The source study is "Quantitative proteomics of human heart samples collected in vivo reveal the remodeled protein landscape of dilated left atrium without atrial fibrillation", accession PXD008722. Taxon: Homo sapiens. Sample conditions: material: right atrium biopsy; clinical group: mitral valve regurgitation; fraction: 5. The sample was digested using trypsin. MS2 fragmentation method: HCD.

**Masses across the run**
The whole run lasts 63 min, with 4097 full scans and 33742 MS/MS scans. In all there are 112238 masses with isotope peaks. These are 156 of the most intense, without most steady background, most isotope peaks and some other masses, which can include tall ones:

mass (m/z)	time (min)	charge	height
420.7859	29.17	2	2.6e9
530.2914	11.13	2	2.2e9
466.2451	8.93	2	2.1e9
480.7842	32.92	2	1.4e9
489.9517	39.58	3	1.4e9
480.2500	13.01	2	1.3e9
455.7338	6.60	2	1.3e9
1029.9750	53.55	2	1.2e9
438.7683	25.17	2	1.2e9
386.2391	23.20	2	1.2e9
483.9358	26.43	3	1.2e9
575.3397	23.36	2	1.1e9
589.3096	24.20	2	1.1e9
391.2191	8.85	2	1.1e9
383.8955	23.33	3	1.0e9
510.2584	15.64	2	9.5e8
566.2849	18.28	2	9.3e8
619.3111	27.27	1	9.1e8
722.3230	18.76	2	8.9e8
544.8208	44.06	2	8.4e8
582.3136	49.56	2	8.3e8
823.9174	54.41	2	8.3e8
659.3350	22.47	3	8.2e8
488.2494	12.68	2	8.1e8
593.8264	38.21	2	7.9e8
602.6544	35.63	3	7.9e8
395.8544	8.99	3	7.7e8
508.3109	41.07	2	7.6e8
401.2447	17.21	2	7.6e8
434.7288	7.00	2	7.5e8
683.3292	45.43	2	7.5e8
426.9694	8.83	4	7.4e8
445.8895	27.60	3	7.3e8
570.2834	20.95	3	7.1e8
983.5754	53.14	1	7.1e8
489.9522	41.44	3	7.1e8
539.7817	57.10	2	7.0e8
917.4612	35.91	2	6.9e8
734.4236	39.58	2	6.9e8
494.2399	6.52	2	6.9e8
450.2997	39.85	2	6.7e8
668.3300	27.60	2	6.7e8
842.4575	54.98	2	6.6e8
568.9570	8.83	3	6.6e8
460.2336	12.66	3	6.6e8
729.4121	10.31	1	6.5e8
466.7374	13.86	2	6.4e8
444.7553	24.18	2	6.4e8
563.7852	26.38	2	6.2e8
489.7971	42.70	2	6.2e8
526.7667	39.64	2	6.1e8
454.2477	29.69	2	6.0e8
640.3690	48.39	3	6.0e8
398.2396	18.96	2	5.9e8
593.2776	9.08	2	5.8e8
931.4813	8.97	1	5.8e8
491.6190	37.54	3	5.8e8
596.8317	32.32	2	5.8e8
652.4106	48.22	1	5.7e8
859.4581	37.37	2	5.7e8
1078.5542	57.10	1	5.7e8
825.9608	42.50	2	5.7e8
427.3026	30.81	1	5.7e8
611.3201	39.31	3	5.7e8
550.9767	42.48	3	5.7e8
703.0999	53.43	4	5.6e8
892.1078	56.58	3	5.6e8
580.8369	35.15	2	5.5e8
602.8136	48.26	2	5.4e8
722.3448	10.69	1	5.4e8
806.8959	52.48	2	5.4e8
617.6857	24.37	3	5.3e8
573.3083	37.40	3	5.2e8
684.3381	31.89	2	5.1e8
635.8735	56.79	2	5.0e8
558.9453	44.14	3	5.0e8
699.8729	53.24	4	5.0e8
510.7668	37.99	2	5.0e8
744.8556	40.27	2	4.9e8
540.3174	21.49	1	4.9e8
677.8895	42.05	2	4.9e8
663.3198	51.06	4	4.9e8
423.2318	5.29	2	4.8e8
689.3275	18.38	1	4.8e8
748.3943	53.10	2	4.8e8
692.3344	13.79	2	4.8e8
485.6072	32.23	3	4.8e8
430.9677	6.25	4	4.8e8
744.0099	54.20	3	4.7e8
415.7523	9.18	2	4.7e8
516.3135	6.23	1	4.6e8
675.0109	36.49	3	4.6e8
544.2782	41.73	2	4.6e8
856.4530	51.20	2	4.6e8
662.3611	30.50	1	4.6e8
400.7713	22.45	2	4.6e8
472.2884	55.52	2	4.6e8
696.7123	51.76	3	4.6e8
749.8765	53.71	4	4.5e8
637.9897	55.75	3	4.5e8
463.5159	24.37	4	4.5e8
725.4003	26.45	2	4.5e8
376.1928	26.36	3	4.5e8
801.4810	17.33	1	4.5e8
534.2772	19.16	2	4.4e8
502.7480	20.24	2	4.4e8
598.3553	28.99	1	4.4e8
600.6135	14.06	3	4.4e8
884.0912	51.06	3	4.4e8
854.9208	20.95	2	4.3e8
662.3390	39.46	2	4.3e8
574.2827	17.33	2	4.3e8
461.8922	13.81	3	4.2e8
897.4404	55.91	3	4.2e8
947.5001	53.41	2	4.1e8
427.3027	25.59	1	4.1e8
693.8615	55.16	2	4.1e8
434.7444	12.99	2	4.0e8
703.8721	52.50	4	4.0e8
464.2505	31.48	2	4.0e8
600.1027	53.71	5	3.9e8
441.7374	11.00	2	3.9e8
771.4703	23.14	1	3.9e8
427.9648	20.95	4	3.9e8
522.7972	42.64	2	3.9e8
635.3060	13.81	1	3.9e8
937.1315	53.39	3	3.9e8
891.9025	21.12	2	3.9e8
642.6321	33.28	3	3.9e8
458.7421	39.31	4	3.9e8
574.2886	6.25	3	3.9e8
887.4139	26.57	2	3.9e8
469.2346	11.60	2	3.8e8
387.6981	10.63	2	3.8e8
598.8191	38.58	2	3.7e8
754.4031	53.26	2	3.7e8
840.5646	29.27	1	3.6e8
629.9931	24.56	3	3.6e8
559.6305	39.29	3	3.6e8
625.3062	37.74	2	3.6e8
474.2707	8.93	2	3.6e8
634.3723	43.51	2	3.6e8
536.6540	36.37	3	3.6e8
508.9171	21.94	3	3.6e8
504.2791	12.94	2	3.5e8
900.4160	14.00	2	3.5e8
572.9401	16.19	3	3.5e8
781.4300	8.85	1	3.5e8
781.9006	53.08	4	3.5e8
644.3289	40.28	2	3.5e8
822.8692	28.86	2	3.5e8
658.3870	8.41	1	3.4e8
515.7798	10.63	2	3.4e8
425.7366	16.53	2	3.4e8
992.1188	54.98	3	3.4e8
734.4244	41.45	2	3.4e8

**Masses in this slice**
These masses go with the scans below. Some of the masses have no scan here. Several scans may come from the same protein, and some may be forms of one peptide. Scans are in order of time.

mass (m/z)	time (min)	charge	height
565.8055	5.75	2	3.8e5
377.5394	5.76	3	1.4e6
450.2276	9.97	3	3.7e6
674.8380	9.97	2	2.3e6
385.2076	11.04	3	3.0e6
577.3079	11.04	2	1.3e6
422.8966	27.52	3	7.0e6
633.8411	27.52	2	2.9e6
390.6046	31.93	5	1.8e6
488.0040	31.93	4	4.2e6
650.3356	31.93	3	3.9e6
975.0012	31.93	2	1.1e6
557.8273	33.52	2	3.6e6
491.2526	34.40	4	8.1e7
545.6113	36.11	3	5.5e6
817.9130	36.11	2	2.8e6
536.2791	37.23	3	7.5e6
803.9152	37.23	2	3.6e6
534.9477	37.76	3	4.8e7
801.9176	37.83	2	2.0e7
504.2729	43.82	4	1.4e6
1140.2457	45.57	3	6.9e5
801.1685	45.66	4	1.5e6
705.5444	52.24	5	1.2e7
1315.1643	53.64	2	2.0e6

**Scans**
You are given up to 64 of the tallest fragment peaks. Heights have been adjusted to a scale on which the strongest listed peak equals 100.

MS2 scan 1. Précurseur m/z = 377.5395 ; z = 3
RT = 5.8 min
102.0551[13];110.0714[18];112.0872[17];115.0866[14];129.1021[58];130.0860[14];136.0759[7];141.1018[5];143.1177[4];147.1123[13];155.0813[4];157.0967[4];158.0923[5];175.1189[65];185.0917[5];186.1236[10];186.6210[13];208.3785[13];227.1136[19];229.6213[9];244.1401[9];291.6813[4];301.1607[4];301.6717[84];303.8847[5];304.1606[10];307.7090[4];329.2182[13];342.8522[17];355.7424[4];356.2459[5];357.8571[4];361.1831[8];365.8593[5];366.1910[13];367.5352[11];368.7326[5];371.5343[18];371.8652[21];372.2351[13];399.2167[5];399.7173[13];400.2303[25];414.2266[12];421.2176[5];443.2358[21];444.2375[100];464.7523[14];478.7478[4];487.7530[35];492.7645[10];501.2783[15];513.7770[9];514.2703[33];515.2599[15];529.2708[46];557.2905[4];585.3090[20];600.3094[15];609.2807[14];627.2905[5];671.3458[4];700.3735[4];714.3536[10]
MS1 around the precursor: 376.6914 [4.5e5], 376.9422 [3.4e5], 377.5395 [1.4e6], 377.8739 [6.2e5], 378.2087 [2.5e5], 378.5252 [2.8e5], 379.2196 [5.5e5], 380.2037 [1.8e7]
Marked peaks: 102.06 (immonium E), 112.09 (immonium R-NH3), 129.10 (int GV-CO), 157.10 (int GV), 158.09 (y1-NH3), 175.12 (y1), 227.11 (b2-NH3), 244.14 (b2), 301.16 (b3), 301.67 (y5^2), 304.16 (y2), 366.19 (y6^2), 371.53 (parent-H2O^3), 371.87 (parent-NH3^3), 372.24 (a4), 400.23 (b4), 414.23 (b8^2), 443.24 (y3-NH3), 444.24 (y8^2), 478.75 (b9^2), 501.28 (a5), 513.78 (y9-NH3^2), 514.27 (y4-NH3), 529.27 (b5), 585.31 (y5-NH3), 600.31 (b6), 671.35 (b7), 714.35 (y6-NH3)
Rank 1: SRGVEAARER
Assignment confidence: very high

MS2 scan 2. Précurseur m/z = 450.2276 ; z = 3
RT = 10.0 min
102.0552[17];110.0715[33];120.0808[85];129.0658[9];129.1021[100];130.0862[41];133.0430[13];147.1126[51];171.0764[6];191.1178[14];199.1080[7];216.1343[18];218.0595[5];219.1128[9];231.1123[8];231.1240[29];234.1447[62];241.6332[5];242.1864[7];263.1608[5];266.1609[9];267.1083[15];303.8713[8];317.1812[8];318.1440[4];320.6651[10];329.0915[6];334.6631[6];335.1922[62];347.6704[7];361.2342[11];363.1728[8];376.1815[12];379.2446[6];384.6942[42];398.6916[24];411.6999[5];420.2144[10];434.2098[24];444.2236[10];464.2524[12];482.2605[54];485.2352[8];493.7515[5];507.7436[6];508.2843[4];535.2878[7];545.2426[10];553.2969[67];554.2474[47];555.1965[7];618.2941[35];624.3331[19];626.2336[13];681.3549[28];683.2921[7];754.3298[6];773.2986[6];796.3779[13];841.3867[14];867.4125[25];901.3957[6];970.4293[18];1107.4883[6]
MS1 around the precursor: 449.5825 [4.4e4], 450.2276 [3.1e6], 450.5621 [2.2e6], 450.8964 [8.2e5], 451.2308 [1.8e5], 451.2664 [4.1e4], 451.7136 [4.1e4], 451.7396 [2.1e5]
Marked peaks: 102.06 (immonium E), 110.07 (immonium H), 120.08 (immonium F), 129.07 (int GA), 129.10 (y1-H2O), 130.09 (y1-NH3), 133.04 (immonium C(cam)), 147.11 (y1), 191.12 (int AF-CO), 216.13 (y2-H2O), 218.06 (int C[Carbamidomethyl]G), 219.11 (int AF), 234.14 (y2), 241.63 (y4^2), 242.19 (b2), 266.16 (int KH), 267.11 (int HE), 317.18 (y3-H2O), 334.66 (b5^2), 335.19 (y3), 361.23 (b3-H2O), 363.17 (b6^2), 379.24 (b3), 398.69 (b7^2), 434.21 (b8^2), 444.22 (parent-H2O^3), 464.25 (y4-H2O), 482.26 (y4), 507.74 (b9^2), 508.28 (b4), 535.29 (y5-H2O), 545.24 (y10-H2O^2), 553.30 (y5), 554.25 (y10^2), 618.29 (y11^2), 624.33 (y6), 681.35 (y7), 796.38 (b7), 841.39 (y8), 867.41 (b8), 970.43 (y9), 1107.49 (y10)
Rank 1: LKHEC[Carbamidomethyl]GAAFTSK
Assignment confidence: very high

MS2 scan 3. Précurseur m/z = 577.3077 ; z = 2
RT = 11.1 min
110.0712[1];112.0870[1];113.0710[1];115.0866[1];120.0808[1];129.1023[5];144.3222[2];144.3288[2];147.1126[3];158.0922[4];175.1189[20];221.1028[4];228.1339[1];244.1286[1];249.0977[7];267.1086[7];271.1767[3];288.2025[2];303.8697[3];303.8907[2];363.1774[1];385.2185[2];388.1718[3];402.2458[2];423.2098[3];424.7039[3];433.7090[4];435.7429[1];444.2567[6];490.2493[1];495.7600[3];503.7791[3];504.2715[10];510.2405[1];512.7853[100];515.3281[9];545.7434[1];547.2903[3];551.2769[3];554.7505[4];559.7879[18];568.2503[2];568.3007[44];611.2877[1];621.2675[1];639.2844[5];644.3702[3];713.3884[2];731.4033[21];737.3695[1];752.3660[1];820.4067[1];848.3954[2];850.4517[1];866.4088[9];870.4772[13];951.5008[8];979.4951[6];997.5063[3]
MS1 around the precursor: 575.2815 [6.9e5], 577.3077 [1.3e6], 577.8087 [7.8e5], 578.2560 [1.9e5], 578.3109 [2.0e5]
Marked peaks: 110.07 (immonium H), 112.09 (immonium R-NH3), 158.09 (y1-NH3), 175.12 (y1), 228.13 (int LN), 249.10 (b2-H2O), 267.11 (b2), 271.18 (y2-NH3), 288.20 (y2), 385.22 (y3-NH3), 402.25 (y3), 423.21 (b3), 424.70 (b7-H2O^2), 433.71 (b7^2), 435.74 (y7-NH3^2), 444.26 (y7^2), 490.25 (b8^2), 503.78 (y8-H2O^2), 504.27 (y8-NH3^2), 510.24 (b4), 512.79 (y8^2), 515.33 (y4), 568.30 (parent-H2O^2), 611.29 (a5), 621.27 (b5-H2O), 639.28 (b5), 644.37 (y5), 713.39 (y6-H2O), 731.40 (y6), 752.37 (b6), 848.40 (b7-H2O), 866.41 (b7), 870.48 (y7-NH3), 951.50 (a8), 979.50 (b8)
Rank 1: EHRSELNLR
Assignment confidence: very high

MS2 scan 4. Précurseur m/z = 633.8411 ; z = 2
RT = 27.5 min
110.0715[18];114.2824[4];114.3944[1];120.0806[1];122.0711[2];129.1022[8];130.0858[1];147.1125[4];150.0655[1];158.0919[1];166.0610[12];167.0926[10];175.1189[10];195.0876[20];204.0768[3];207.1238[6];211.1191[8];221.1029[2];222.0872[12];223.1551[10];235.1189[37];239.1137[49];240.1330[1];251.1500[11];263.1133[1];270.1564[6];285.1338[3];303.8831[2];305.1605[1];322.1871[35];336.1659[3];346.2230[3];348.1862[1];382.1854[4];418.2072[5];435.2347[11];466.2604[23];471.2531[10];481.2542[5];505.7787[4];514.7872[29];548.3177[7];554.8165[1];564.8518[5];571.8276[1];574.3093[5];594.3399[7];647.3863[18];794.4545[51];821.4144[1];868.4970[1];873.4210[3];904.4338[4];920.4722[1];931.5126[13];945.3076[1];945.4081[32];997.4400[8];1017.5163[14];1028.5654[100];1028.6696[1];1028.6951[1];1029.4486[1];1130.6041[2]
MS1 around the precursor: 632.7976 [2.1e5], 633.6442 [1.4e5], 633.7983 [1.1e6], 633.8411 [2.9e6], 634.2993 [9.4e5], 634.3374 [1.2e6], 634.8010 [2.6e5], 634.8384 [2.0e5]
Marked peaks: 110.07 (immonium H), 120.08 (immonium F), 158.09 (y1-NH3), 175.12 (y1), 207.12 (int HP-CO), 211.12 (a2), 221.10 (b2-H2O), 235.12 (int HP), 239.11 (b2), 285.13 (int HF), 336.17 (b3), 382.19 (int PHF), 418.21 (y3-NH3), 435.23 (y3), 466.26 (y7^2), 481.25 (int PHFV), 514.79 (y8^2), 548.32 (y4), 594.34 (int PHFVI), 647.39 (y5), 794.45 (y6), 931.51 (y7), 1028.57 (y8)
Rank 1: THPHFVIPYR
Assignment confidence: very high

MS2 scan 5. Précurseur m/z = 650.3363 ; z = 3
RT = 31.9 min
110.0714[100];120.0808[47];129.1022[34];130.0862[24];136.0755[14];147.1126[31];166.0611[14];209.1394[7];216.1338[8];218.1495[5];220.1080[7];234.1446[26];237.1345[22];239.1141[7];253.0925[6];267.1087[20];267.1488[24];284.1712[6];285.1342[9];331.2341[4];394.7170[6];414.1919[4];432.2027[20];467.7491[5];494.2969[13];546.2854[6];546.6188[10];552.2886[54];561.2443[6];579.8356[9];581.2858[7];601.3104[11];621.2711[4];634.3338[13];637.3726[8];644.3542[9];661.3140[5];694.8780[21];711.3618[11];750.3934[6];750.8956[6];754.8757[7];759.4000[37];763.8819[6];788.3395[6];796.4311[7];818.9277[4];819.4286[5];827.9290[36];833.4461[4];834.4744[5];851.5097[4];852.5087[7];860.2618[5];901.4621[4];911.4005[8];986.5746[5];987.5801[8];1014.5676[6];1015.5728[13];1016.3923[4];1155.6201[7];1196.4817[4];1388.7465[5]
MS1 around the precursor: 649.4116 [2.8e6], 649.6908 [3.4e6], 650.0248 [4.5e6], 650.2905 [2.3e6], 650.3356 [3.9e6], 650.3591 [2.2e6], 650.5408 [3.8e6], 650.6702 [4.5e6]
Marked peaks: 110.07 (immonium H), 120.08 (immonium F), 129.10 (y1-H2O), 130.09 (y1-NH3), 147.11 (y1), 216.13 (y2-H2O), 234.14 (y2), 239.11 (int HE-CO), 267.11 (int HE), 267.15 (a2), 285.13 (int FH), 414.19 (b3-H2O), 432.20 (b3), 494.30 (y4), 552.29 (y14^3), 561.24 (b4), 579.84 (y10^2), 601.31 (y15^3), 644.35 (y11^2), 694.88 (y12^2), 750.39 (y13-H2O^2), 750.90 (y13-H2O^2 13C), 759.40 (y13^2), 818.93 (y14-H2O^2), 819.43 (y14-H2O^2 13C), 827.93 (y14^2), 834.47 (y7), 901.46 (y15^2), 1388.75 (y12)
Rank 1: FFHETEAPRPKDFLSK
Assignment confidence: very high

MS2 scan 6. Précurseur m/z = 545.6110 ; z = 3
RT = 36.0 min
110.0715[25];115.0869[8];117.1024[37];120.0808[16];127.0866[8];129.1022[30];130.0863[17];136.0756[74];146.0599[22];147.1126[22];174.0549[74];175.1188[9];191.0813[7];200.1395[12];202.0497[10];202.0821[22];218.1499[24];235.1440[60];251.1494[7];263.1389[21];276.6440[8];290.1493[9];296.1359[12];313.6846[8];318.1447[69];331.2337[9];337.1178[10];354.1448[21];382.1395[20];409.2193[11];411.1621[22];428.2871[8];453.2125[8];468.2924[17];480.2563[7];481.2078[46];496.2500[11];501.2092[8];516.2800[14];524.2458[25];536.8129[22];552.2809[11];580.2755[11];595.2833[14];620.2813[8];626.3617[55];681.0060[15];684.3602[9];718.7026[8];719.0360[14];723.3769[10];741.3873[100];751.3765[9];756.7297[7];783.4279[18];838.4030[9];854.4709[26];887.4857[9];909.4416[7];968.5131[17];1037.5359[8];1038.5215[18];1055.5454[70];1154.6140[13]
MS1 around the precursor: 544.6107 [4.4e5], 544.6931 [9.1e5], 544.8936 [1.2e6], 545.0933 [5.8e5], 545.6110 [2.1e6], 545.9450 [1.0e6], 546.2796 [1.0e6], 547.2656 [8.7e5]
Marked peaks: 110.07 (immonium H), 129.10 (y1-H2O), 130.09 (y1-NH3), 136.08 (immonium Y), 147.11 (y1), 200.14 (y2-H2O), 202.08 (int SN), 218.15 (y2), 235.14 (int YV-CO), 251.15 (int HI), 263.14 (int YV), 290.15 (a2), 296.14 (int GTH), 313.68 (y6^2), 318.14 (b2), 331.23 (y3), 354.14 (int W[Dioxidation]Y-CO), 382.14 (int W[Dioxidation]Y), 409.22 (int GTHI), 411.16 (int DGTH), 453.21 (a3), 468.29 (y4), 481.21 (b3), 552.28 (a4), 580.28 (b4), 626.36 (y6), 723.38 (y7-H2O), 741.39 (y7), 854.47 (y8), 968.51 (y9), 1037.54 (y10-H2O), 1038.52 (y10-NH3), 1055.55 (y10), 1154.61 (y11)
Rank 1: VW[Dioxidation]YVSNIDGTHIAK
Assignment confidence: high

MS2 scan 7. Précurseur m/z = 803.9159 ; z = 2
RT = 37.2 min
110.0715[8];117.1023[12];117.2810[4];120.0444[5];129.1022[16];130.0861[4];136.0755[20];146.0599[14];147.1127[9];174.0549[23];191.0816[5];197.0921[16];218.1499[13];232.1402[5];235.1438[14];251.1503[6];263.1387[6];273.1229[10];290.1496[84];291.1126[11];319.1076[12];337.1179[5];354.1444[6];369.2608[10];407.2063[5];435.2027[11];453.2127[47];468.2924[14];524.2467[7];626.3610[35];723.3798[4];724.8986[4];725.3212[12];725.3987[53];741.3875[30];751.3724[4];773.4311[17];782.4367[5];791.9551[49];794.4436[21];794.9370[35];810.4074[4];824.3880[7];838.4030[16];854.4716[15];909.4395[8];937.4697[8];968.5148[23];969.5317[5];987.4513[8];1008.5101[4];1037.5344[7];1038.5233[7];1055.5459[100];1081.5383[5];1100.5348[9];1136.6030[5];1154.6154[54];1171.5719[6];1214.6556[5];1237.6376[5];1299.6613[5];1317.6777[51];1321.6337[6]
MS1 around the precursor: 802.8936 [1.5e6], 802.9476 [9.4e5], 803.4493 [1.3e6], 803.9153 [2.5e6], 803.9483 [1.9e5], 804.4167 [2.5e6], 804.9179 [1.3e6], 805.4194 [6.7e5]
Relative to scan 6, this peptide measures about 27.99 Da lighter. Recurring here: scan 6's y2, y4, y6, y7, y8, y9, y10 and y11. Shifted by that mass: scan 6's b2 to 290.15, b3 to 453.21.
Marked peaks: 110.07 (immonium H), 129.10 (y1-H2O), 130.09 (y1-NH3), 136.08 (immonium Y), 147.11 (y1), 218.15 (y2), 235.14 (int YV-CO), 251.15 (int HI), 263.14 (int YV), 290.15 (b2), 354.14 (int W[Trp->Kynurenin]Y), 435.20 (b3-H2O), 453.21 (b3), 468.29 (y4), 626.36 (y6), 723.38 (y7-H2O), 741.39 (y7), 854.47 (y8), 968.51 (y9), 1037.53 (y10-H2O), 1038.52 (y10-NH3), 1055.55 (y10), 1136.60 (y11-H2O), 1154.62 (y11), 1299.66 (y12-H2O), 1317.68 (y12)
Rank 1: VW[Trp->Kynurenin]YVSNIDGTHIAK
Assignment confidence: high

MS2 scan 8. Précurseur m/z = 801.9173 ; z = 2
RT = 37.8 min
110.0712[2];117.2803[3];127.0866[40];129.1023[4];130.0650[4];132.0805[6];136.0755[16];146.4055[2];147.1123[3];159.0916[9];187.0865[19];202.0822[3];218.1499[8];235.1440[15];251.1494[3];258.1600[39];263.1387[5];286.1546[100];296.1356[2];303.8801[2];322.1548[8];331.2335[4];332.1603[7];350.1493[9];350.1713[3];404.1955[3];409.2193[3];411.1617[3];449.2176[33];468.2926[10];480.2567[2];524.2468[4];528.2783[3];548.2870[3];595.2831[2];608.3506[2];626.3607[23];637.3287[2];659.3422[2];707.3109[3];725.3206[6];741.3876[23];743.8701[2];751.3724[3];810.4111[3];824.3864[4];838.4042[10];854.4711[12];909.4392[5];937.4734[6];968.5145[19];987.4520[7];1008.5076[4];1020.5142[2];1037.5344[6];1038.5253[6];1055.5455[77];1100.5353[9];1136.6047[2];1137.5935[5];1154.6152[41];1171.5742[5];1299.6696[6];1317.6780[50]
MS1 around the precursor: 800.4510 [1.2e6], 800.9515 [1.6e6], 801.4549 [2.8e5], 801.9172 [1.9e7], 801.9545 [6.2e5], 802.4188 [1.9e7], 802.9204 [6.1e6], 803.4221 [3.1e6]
Relative to scan 7, this peptide measures about 4.00 Da lighter. The peaks in common include that scan's y4, y6, y7, y8, y9, y10, y11 and y12. Moved by the same mass: scan 7's b2 to 286.15, b3 to 449.22.
Marked peaks: 110.07 (immonium H), 129.10 (y1-H2O), 136.08 (immonium Y), 147.11 (y1), 159.09 (immonium W), 202.08 (int SN), 218.15 (y2), 235.14 (int YV-CO), 251.15 (int HI), 258.16 (a2), 263.14 (int YV), 286.15 (b2), 296.14 (int GTH), 322.15 (int WY-CO), 331.23 (y3), 332.16 (int YVS-H2O), 350.15 (int WY), 350.17 (int YVS), 409.22 (int GTHI), 411.16 (int DGTH), 449.22 (b3), 468.29 (y4), 528.28 (y10^2), 548.29 (b4), 608.35 (y6-H2O), 626.36 (y6), 659.34 (y12^2), 741.39 (y7), 743.87 (y13-NH3^2), 854.47 (y8), 968.51 (y9), 1037.53 (y10-H2O), 1038.53 (y10-NH3), 1055.55 (y10), 1136.60 (y11-H2O), 1137.59 (y11-NH3), 1154.62 (y11), 1299.67 (y12-H2O), 1317.68 (y12)
Rank 1: VWYVSNIDGTHIAK
Assignment confidence: very high

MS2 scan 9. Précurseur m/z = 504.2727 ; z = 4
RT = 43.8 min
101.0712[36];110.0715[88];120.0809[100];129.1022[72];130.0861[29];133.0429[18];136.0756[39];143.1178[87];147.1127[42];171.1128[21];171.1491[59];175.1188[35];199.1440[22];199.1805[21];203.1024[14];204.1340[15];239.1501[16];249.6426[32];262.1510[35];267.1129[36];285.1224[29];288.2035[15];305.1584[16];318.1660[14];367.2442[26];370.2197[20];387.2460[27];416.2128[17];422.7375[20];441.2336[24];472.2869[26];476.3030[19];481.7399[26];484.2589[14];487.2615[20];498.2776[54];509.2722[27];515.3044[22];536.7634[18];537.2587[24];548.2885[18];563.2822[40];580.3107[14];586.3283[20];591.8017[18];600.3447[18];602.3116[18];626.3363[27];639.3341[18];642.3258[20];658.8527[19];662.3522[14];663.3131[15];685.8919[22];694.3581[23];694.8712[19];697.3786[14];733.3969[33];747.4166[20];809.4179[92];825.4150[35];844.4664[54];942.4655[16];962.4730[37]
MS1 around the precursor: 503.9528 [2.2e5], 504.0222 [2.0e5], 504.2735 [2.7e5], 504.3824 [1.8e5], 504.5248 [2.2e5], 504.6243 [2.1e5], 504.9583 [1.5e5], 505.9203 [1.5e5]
Marked peaks: 101.07 (immonium Q), 110.07 (immonium H), 120.08 (b2-NH3^2), 129.10 (y1-H2O), 130.09 (y1-NH3), 136.08 (immonium Y), 147.11 (y1), 239.15 (b2-NH3), 249.64 (b5^2), 305.16 (b6-NH3^2), 370.22 (b4), 481.74 (y7^2), 498.28 (b5), 536.76 (y8-H2O^2), 537.26 (y8-NH3^2), 602.31 (y9^2), 626.34 (b6), 639.33 (y5), 658.85 (y10^2), 697.38 (b7), 825.42 (y6), 962.47 (y7)
Rank 1: VRGGQQALLQHWSEYIK as its M+1 isotope
Assignment confidence: very high

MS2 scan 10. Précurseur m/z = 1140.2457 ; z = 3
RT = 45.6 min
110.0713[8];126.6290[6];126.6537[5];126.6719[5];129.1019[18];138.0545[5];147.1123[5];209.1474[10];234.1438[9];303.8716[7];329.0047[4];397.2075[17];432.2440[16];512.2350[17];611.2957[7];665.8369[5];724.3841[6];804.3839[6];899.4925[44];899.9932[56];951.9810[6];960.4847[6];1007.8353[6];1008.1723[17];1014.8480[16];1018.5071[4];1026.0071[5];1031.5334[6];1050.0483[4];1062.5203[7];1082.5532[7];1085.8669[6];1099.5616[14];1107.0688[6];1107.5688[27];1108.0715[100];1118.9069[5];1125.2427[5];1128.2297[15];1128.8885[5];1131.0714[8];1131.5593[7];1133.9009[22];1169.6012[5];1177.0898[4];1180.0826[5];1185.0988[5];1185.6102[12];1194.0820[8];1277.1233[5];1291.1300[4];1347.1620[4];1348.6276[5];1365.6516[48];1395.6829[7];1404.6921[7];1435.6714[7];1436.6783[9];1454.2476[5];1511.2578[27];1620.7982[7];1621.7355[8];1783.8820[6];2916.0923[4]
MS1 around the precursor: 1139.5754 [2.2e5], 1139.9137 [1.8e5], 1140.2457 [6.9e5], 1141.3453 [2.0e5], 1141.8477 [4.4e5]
Marked peaks: 110.07 (immonium H), 129.10 (y1-H2O), 147.11 (y1), 234.14 (y2), 397.21 (y3), 512.24 (y4), 611.30 (y5), 724.38 (y6), 804.38 (b7), 951.98 (b16-NH3^2), 960.48 (b8), 1133.90 (parent-NH3^3), 1347.16 (b23^2)
Rank 1: LFDANKDRFNHFSLTLNTNHGHILVDYSK as its M+2 isotope
Assignment confidence: high

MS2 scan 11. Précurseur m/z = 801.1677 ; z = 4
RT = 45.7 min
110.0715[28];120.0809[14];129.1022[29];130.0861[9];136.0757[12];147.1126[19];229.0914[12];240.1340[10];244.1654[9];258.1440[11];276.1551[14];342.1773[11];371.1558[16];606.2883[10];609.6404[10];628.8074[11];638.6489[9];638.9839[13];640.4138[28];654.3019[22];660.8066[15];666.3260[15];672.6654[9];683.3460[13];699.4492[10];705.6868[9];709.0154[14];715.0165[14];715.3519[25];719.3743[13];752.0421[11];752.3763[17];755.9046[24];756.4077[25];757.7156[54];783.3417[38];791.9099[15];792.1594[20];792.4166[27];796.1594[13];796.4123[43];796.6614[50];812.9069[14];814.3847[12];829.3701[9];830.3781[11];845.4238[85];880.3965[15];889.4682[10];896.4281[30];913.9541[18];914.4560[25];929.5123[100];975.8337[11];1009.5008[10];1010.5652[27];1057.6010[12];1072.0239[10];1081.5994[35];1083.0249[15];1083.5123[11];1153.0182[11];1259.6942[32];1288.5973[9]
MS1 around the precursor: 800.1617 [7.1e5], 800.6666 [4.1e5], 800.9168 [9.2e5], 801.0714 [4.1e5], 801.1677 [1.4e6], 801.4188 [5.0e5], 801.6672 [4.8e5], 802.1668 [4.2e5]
Marked peaks: 110.07 (immonium H), 129.10 (y1-H2O), 130.09 (y1-NH3), 136.08 (immonium Y), 147.11 (y1), 258.14 (y2-H2O), 276.16 (y2), 606.29 (y5), 609.64 (b15^3), 638.65 (b16^3), 638.98 (b16^3 13C), 715.02 (b18^3), 715.35 (b18^3 13C), 719.37 (y6), 755.90 (y13^2), 756.41 (y13^2 13C), 757.72 (b19^3), 796.16 (parent-H2O^4), 796.41 (parent-NH3^4), 796.66 (parent-NH3^4 13C), 829.37 (b7), 830.38 (b7 13C), 845.42 (b14^2), 913.95 (b15^2), 914.46 (b15^2 13C), 929.51 (y8), 1057.60 (y9), 1072.02 (b18^2)
Rank 1: RLEEEGDRVITYLDHSTQKPLIAC[Carbamidomethyl]VEK as its M+2 isotope
Assignment confidence: high

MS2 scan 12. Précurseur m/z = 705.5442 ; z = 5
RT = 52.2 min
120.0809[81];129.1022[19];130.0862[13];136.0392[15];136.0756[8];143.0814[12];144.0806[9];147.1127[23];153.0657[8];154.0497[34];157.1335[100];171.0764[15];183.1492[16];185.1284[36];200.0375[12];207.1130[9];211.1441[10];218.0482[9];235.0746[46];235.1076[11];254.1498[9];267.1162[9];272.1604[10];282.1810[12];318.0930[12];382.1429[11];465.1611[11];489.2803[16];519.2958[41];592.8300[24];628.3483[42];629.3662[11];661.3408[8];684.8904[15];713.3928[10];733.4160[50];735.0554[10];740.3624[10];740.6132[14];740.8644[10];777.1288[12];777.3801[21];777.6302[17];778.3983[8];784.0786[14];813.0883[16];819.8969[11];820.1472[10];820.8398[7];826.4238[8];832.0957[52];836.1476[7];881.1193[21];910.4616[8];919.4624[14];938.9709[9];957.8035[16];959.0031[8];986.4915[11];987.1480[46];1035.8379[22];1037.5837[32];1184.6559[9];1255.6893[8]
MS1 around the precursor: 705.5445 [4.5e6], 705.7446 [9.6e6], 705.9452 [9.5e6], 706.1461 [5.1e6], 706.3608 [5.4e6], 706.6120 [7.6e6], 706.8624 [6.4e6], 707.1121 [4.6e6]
Marked peaks: 120.08 (immonium F), 129.10 (y1-H2O), 130.09 (y1-NH3), 147.11 (y1), 157.13 (a2), 183.15 (int PL-CO), 185.13 (b2), 207.11 (int FS-CO), 211.14 (int PL), 235.11 (int FS), 254.15 (b3-H2O), 272.16 (b3), 282.18 (int PLA), 318.09 (int SDD), 382.14 (int SFM[Oxidation]), 465.16 (int FSDD), 489.28 (y15^3), 519.30 (y11^2), 592.83 (y12^2), 628.35 (y13^2), 684.89 (y14^2), 713.39 (y8), 733.42 (y15^2), 1037.58 (y11), 1184.66 (y12), 1255.69 (y13)
Rank 1: ALSMFSDDFGSFM[Oxidation]RPHSEPLAFPARPGGAGNIK
Assignment confidence: low
Other possibilities: ALSM[Oxidation]FSDDFGSFMRPHSEPLAFPARPGGAGNIK (very low)

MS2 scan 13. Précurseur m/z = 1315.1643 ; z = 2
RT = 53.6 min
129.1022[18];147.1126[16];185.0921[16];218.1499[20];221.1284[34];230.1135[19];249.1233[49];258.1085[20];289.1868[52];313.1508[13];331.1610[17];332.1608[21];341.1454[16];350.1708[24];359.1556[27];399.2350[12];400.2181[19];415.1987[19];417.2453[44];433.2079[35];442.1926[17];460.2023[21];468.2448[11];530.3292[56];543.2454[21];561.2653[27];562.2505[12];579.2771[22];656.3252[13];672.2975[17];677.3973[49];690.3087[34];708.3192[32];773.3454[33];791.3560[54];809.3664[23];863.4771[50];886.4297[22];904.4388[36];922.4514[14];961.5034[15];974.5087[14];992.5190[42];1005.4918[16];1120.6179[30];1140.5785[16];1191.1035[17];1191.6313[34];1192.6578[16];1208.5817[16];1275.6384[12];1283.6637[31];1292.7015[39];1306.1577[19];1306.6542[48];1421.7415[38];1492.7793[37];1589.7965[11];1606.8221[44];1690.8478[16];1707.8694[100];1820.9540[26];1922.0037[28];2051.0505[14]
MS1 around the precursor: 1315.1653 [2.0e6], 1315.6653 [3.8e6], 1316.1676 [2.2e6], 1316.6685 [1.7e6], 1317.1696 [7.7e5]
Marked peaks: 129.10 (y1-H2O), 147.11 (y1), 218.15 (y2), 221.13 (a2), 230.11 (int TQ), 249.12 (b2), 258.11 (int QE), 289.19 (y3), 313.15 (int TTQ-H2O), 331.16 (int TTQ), 332.16 (b3-H2O), 341.15 (int TQE-H2O), 350.17 (b3), 359.16 (int TQE), 399.24 (y4-H2O), 400.22 (y4-NH3), 417.25 (y4), 433.21 (b4-H2O), 460.20 (int TTQE), 530.33 (y5), 561.27 (b5-H2O), 562.25 (b5-NH3), 579.28 (b5), 677.40 (y6), 690.31 (b6-H2O), 708.32 (b6), 791.36 (b7-H2O), 809.37 (b7), 863.48 (y7), 904.44 (b8-H2O), 922.45 (b8), 961.50 (y17^2), 974.51 (y8-H2O), 992.52 (y8), 1005.49 (b9-H2O), 1120.62 (y9), 1140.58 (y20^2), 1191.10 (y21^2), 1208.58 (b11), 1292.70 (y11), 1306.16 (parent-H2O^2), 1306.65 (parent-NH3^2), 1421.74 (y12), 1492.78 (y13), 1589.80 (y14-NH3), 1606.82 (y14), 1690.85 (y15-NH3), 1707.87 (y15), 1820.95 (y16), 1922.00 (y17), 2051.05 (y18)
Rank 1: TFTTQETITNAETAKEWFLQAAK
Assignment confidence: very high

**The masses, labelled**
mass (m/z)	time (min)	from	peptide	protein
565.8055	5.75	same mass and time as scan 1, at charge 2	SRGVEAARER	GPI
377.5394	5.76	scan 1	SRGVEAARER	GPI
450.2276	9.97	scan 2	LKHEC[Carbamidomethyl]GAAFTSK	CUL4A (or a close relative)
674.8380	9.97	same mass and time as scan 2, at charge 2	LKHEC[Carbamidomethyl]GAAFTSK	CUL4A (or a close relative)
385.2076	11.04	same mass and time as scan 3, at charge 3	EHRSELNLR	GPI
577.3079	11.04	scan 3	EHRSELNLR	GPI
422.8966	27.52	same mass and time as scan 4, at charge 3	THPHFVIPYR	APP
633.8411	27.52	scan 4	THPHFVIPYR	APP
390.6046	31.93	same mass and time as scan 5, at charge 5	FFHETEAPRPKDFLSK	NDUFA6
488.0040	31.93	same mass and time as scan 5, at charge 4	FFHETEAPRPKDFLSK	NDUFA6
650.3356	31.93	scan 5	FFHETEAPRPKDFLSK	NDUFA6
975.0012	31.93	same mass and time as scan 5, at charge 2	FFHETEAPRPKDFLSK	NDUFA6
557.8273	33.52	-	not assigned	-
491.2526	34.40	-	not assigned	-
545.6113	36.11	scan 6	VW[Dioxidation]YVSNIDGTHIAK	GPI
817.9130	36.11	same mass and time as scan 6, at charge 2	VW[Dioxidation]YVSNIDGTHIAK	GPI
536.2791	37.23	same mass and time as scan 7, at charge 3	VW[Trp->Kynurenin]YVSNIDGTHIAK	GPI
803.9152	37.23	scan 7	VW[Trp->Kynurenin]YVSNIDGTHIAK	GPI
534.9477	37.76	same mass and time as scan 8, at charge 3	VWYVSNIDGTHIAK	GPI
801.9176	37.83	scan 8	VWYVSNIDGTHIAK	GPI
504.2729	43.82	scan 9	VRGGQQALLQHWSEYIK as its M+1 isotope	CUL4A
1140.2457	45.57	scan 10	LFDANKDRFNHFSLTLNTNHGHILVDYSK as its M+2 isotope	GPI
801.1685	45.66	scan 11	RLEEEGDRVITYLDHSTQKPLIAC[Carbamidomethyl]VEK as its M+2 isotope	CUL4A
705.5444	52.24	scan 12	ALSMFSDDFGSFM[Oxidation]RPHSEPLAFPARPGGAGNIK (site uncertain)	HSPB7
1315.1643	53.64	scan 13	TFTTQETITNAETAKEWFLQAAK	GPI

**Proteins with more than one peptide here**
- Scans 1, 3, 6, 7, 8, 10 and 13: 5 peptides of Glucose-6-phosphate isomerase (GPI, P06744). These scans cover residues 19-27, 29-57, 74-83, 181-194 and 212-234 of its 558 residues.
- Scans 2, 9 and 11: 3 peptides of Cullin-4A (CUL4A, Q13619). These scans cover residues 266-292, 329-345 and 479-490 of its 759 residues. 1 of the peptides could also come from a close relative.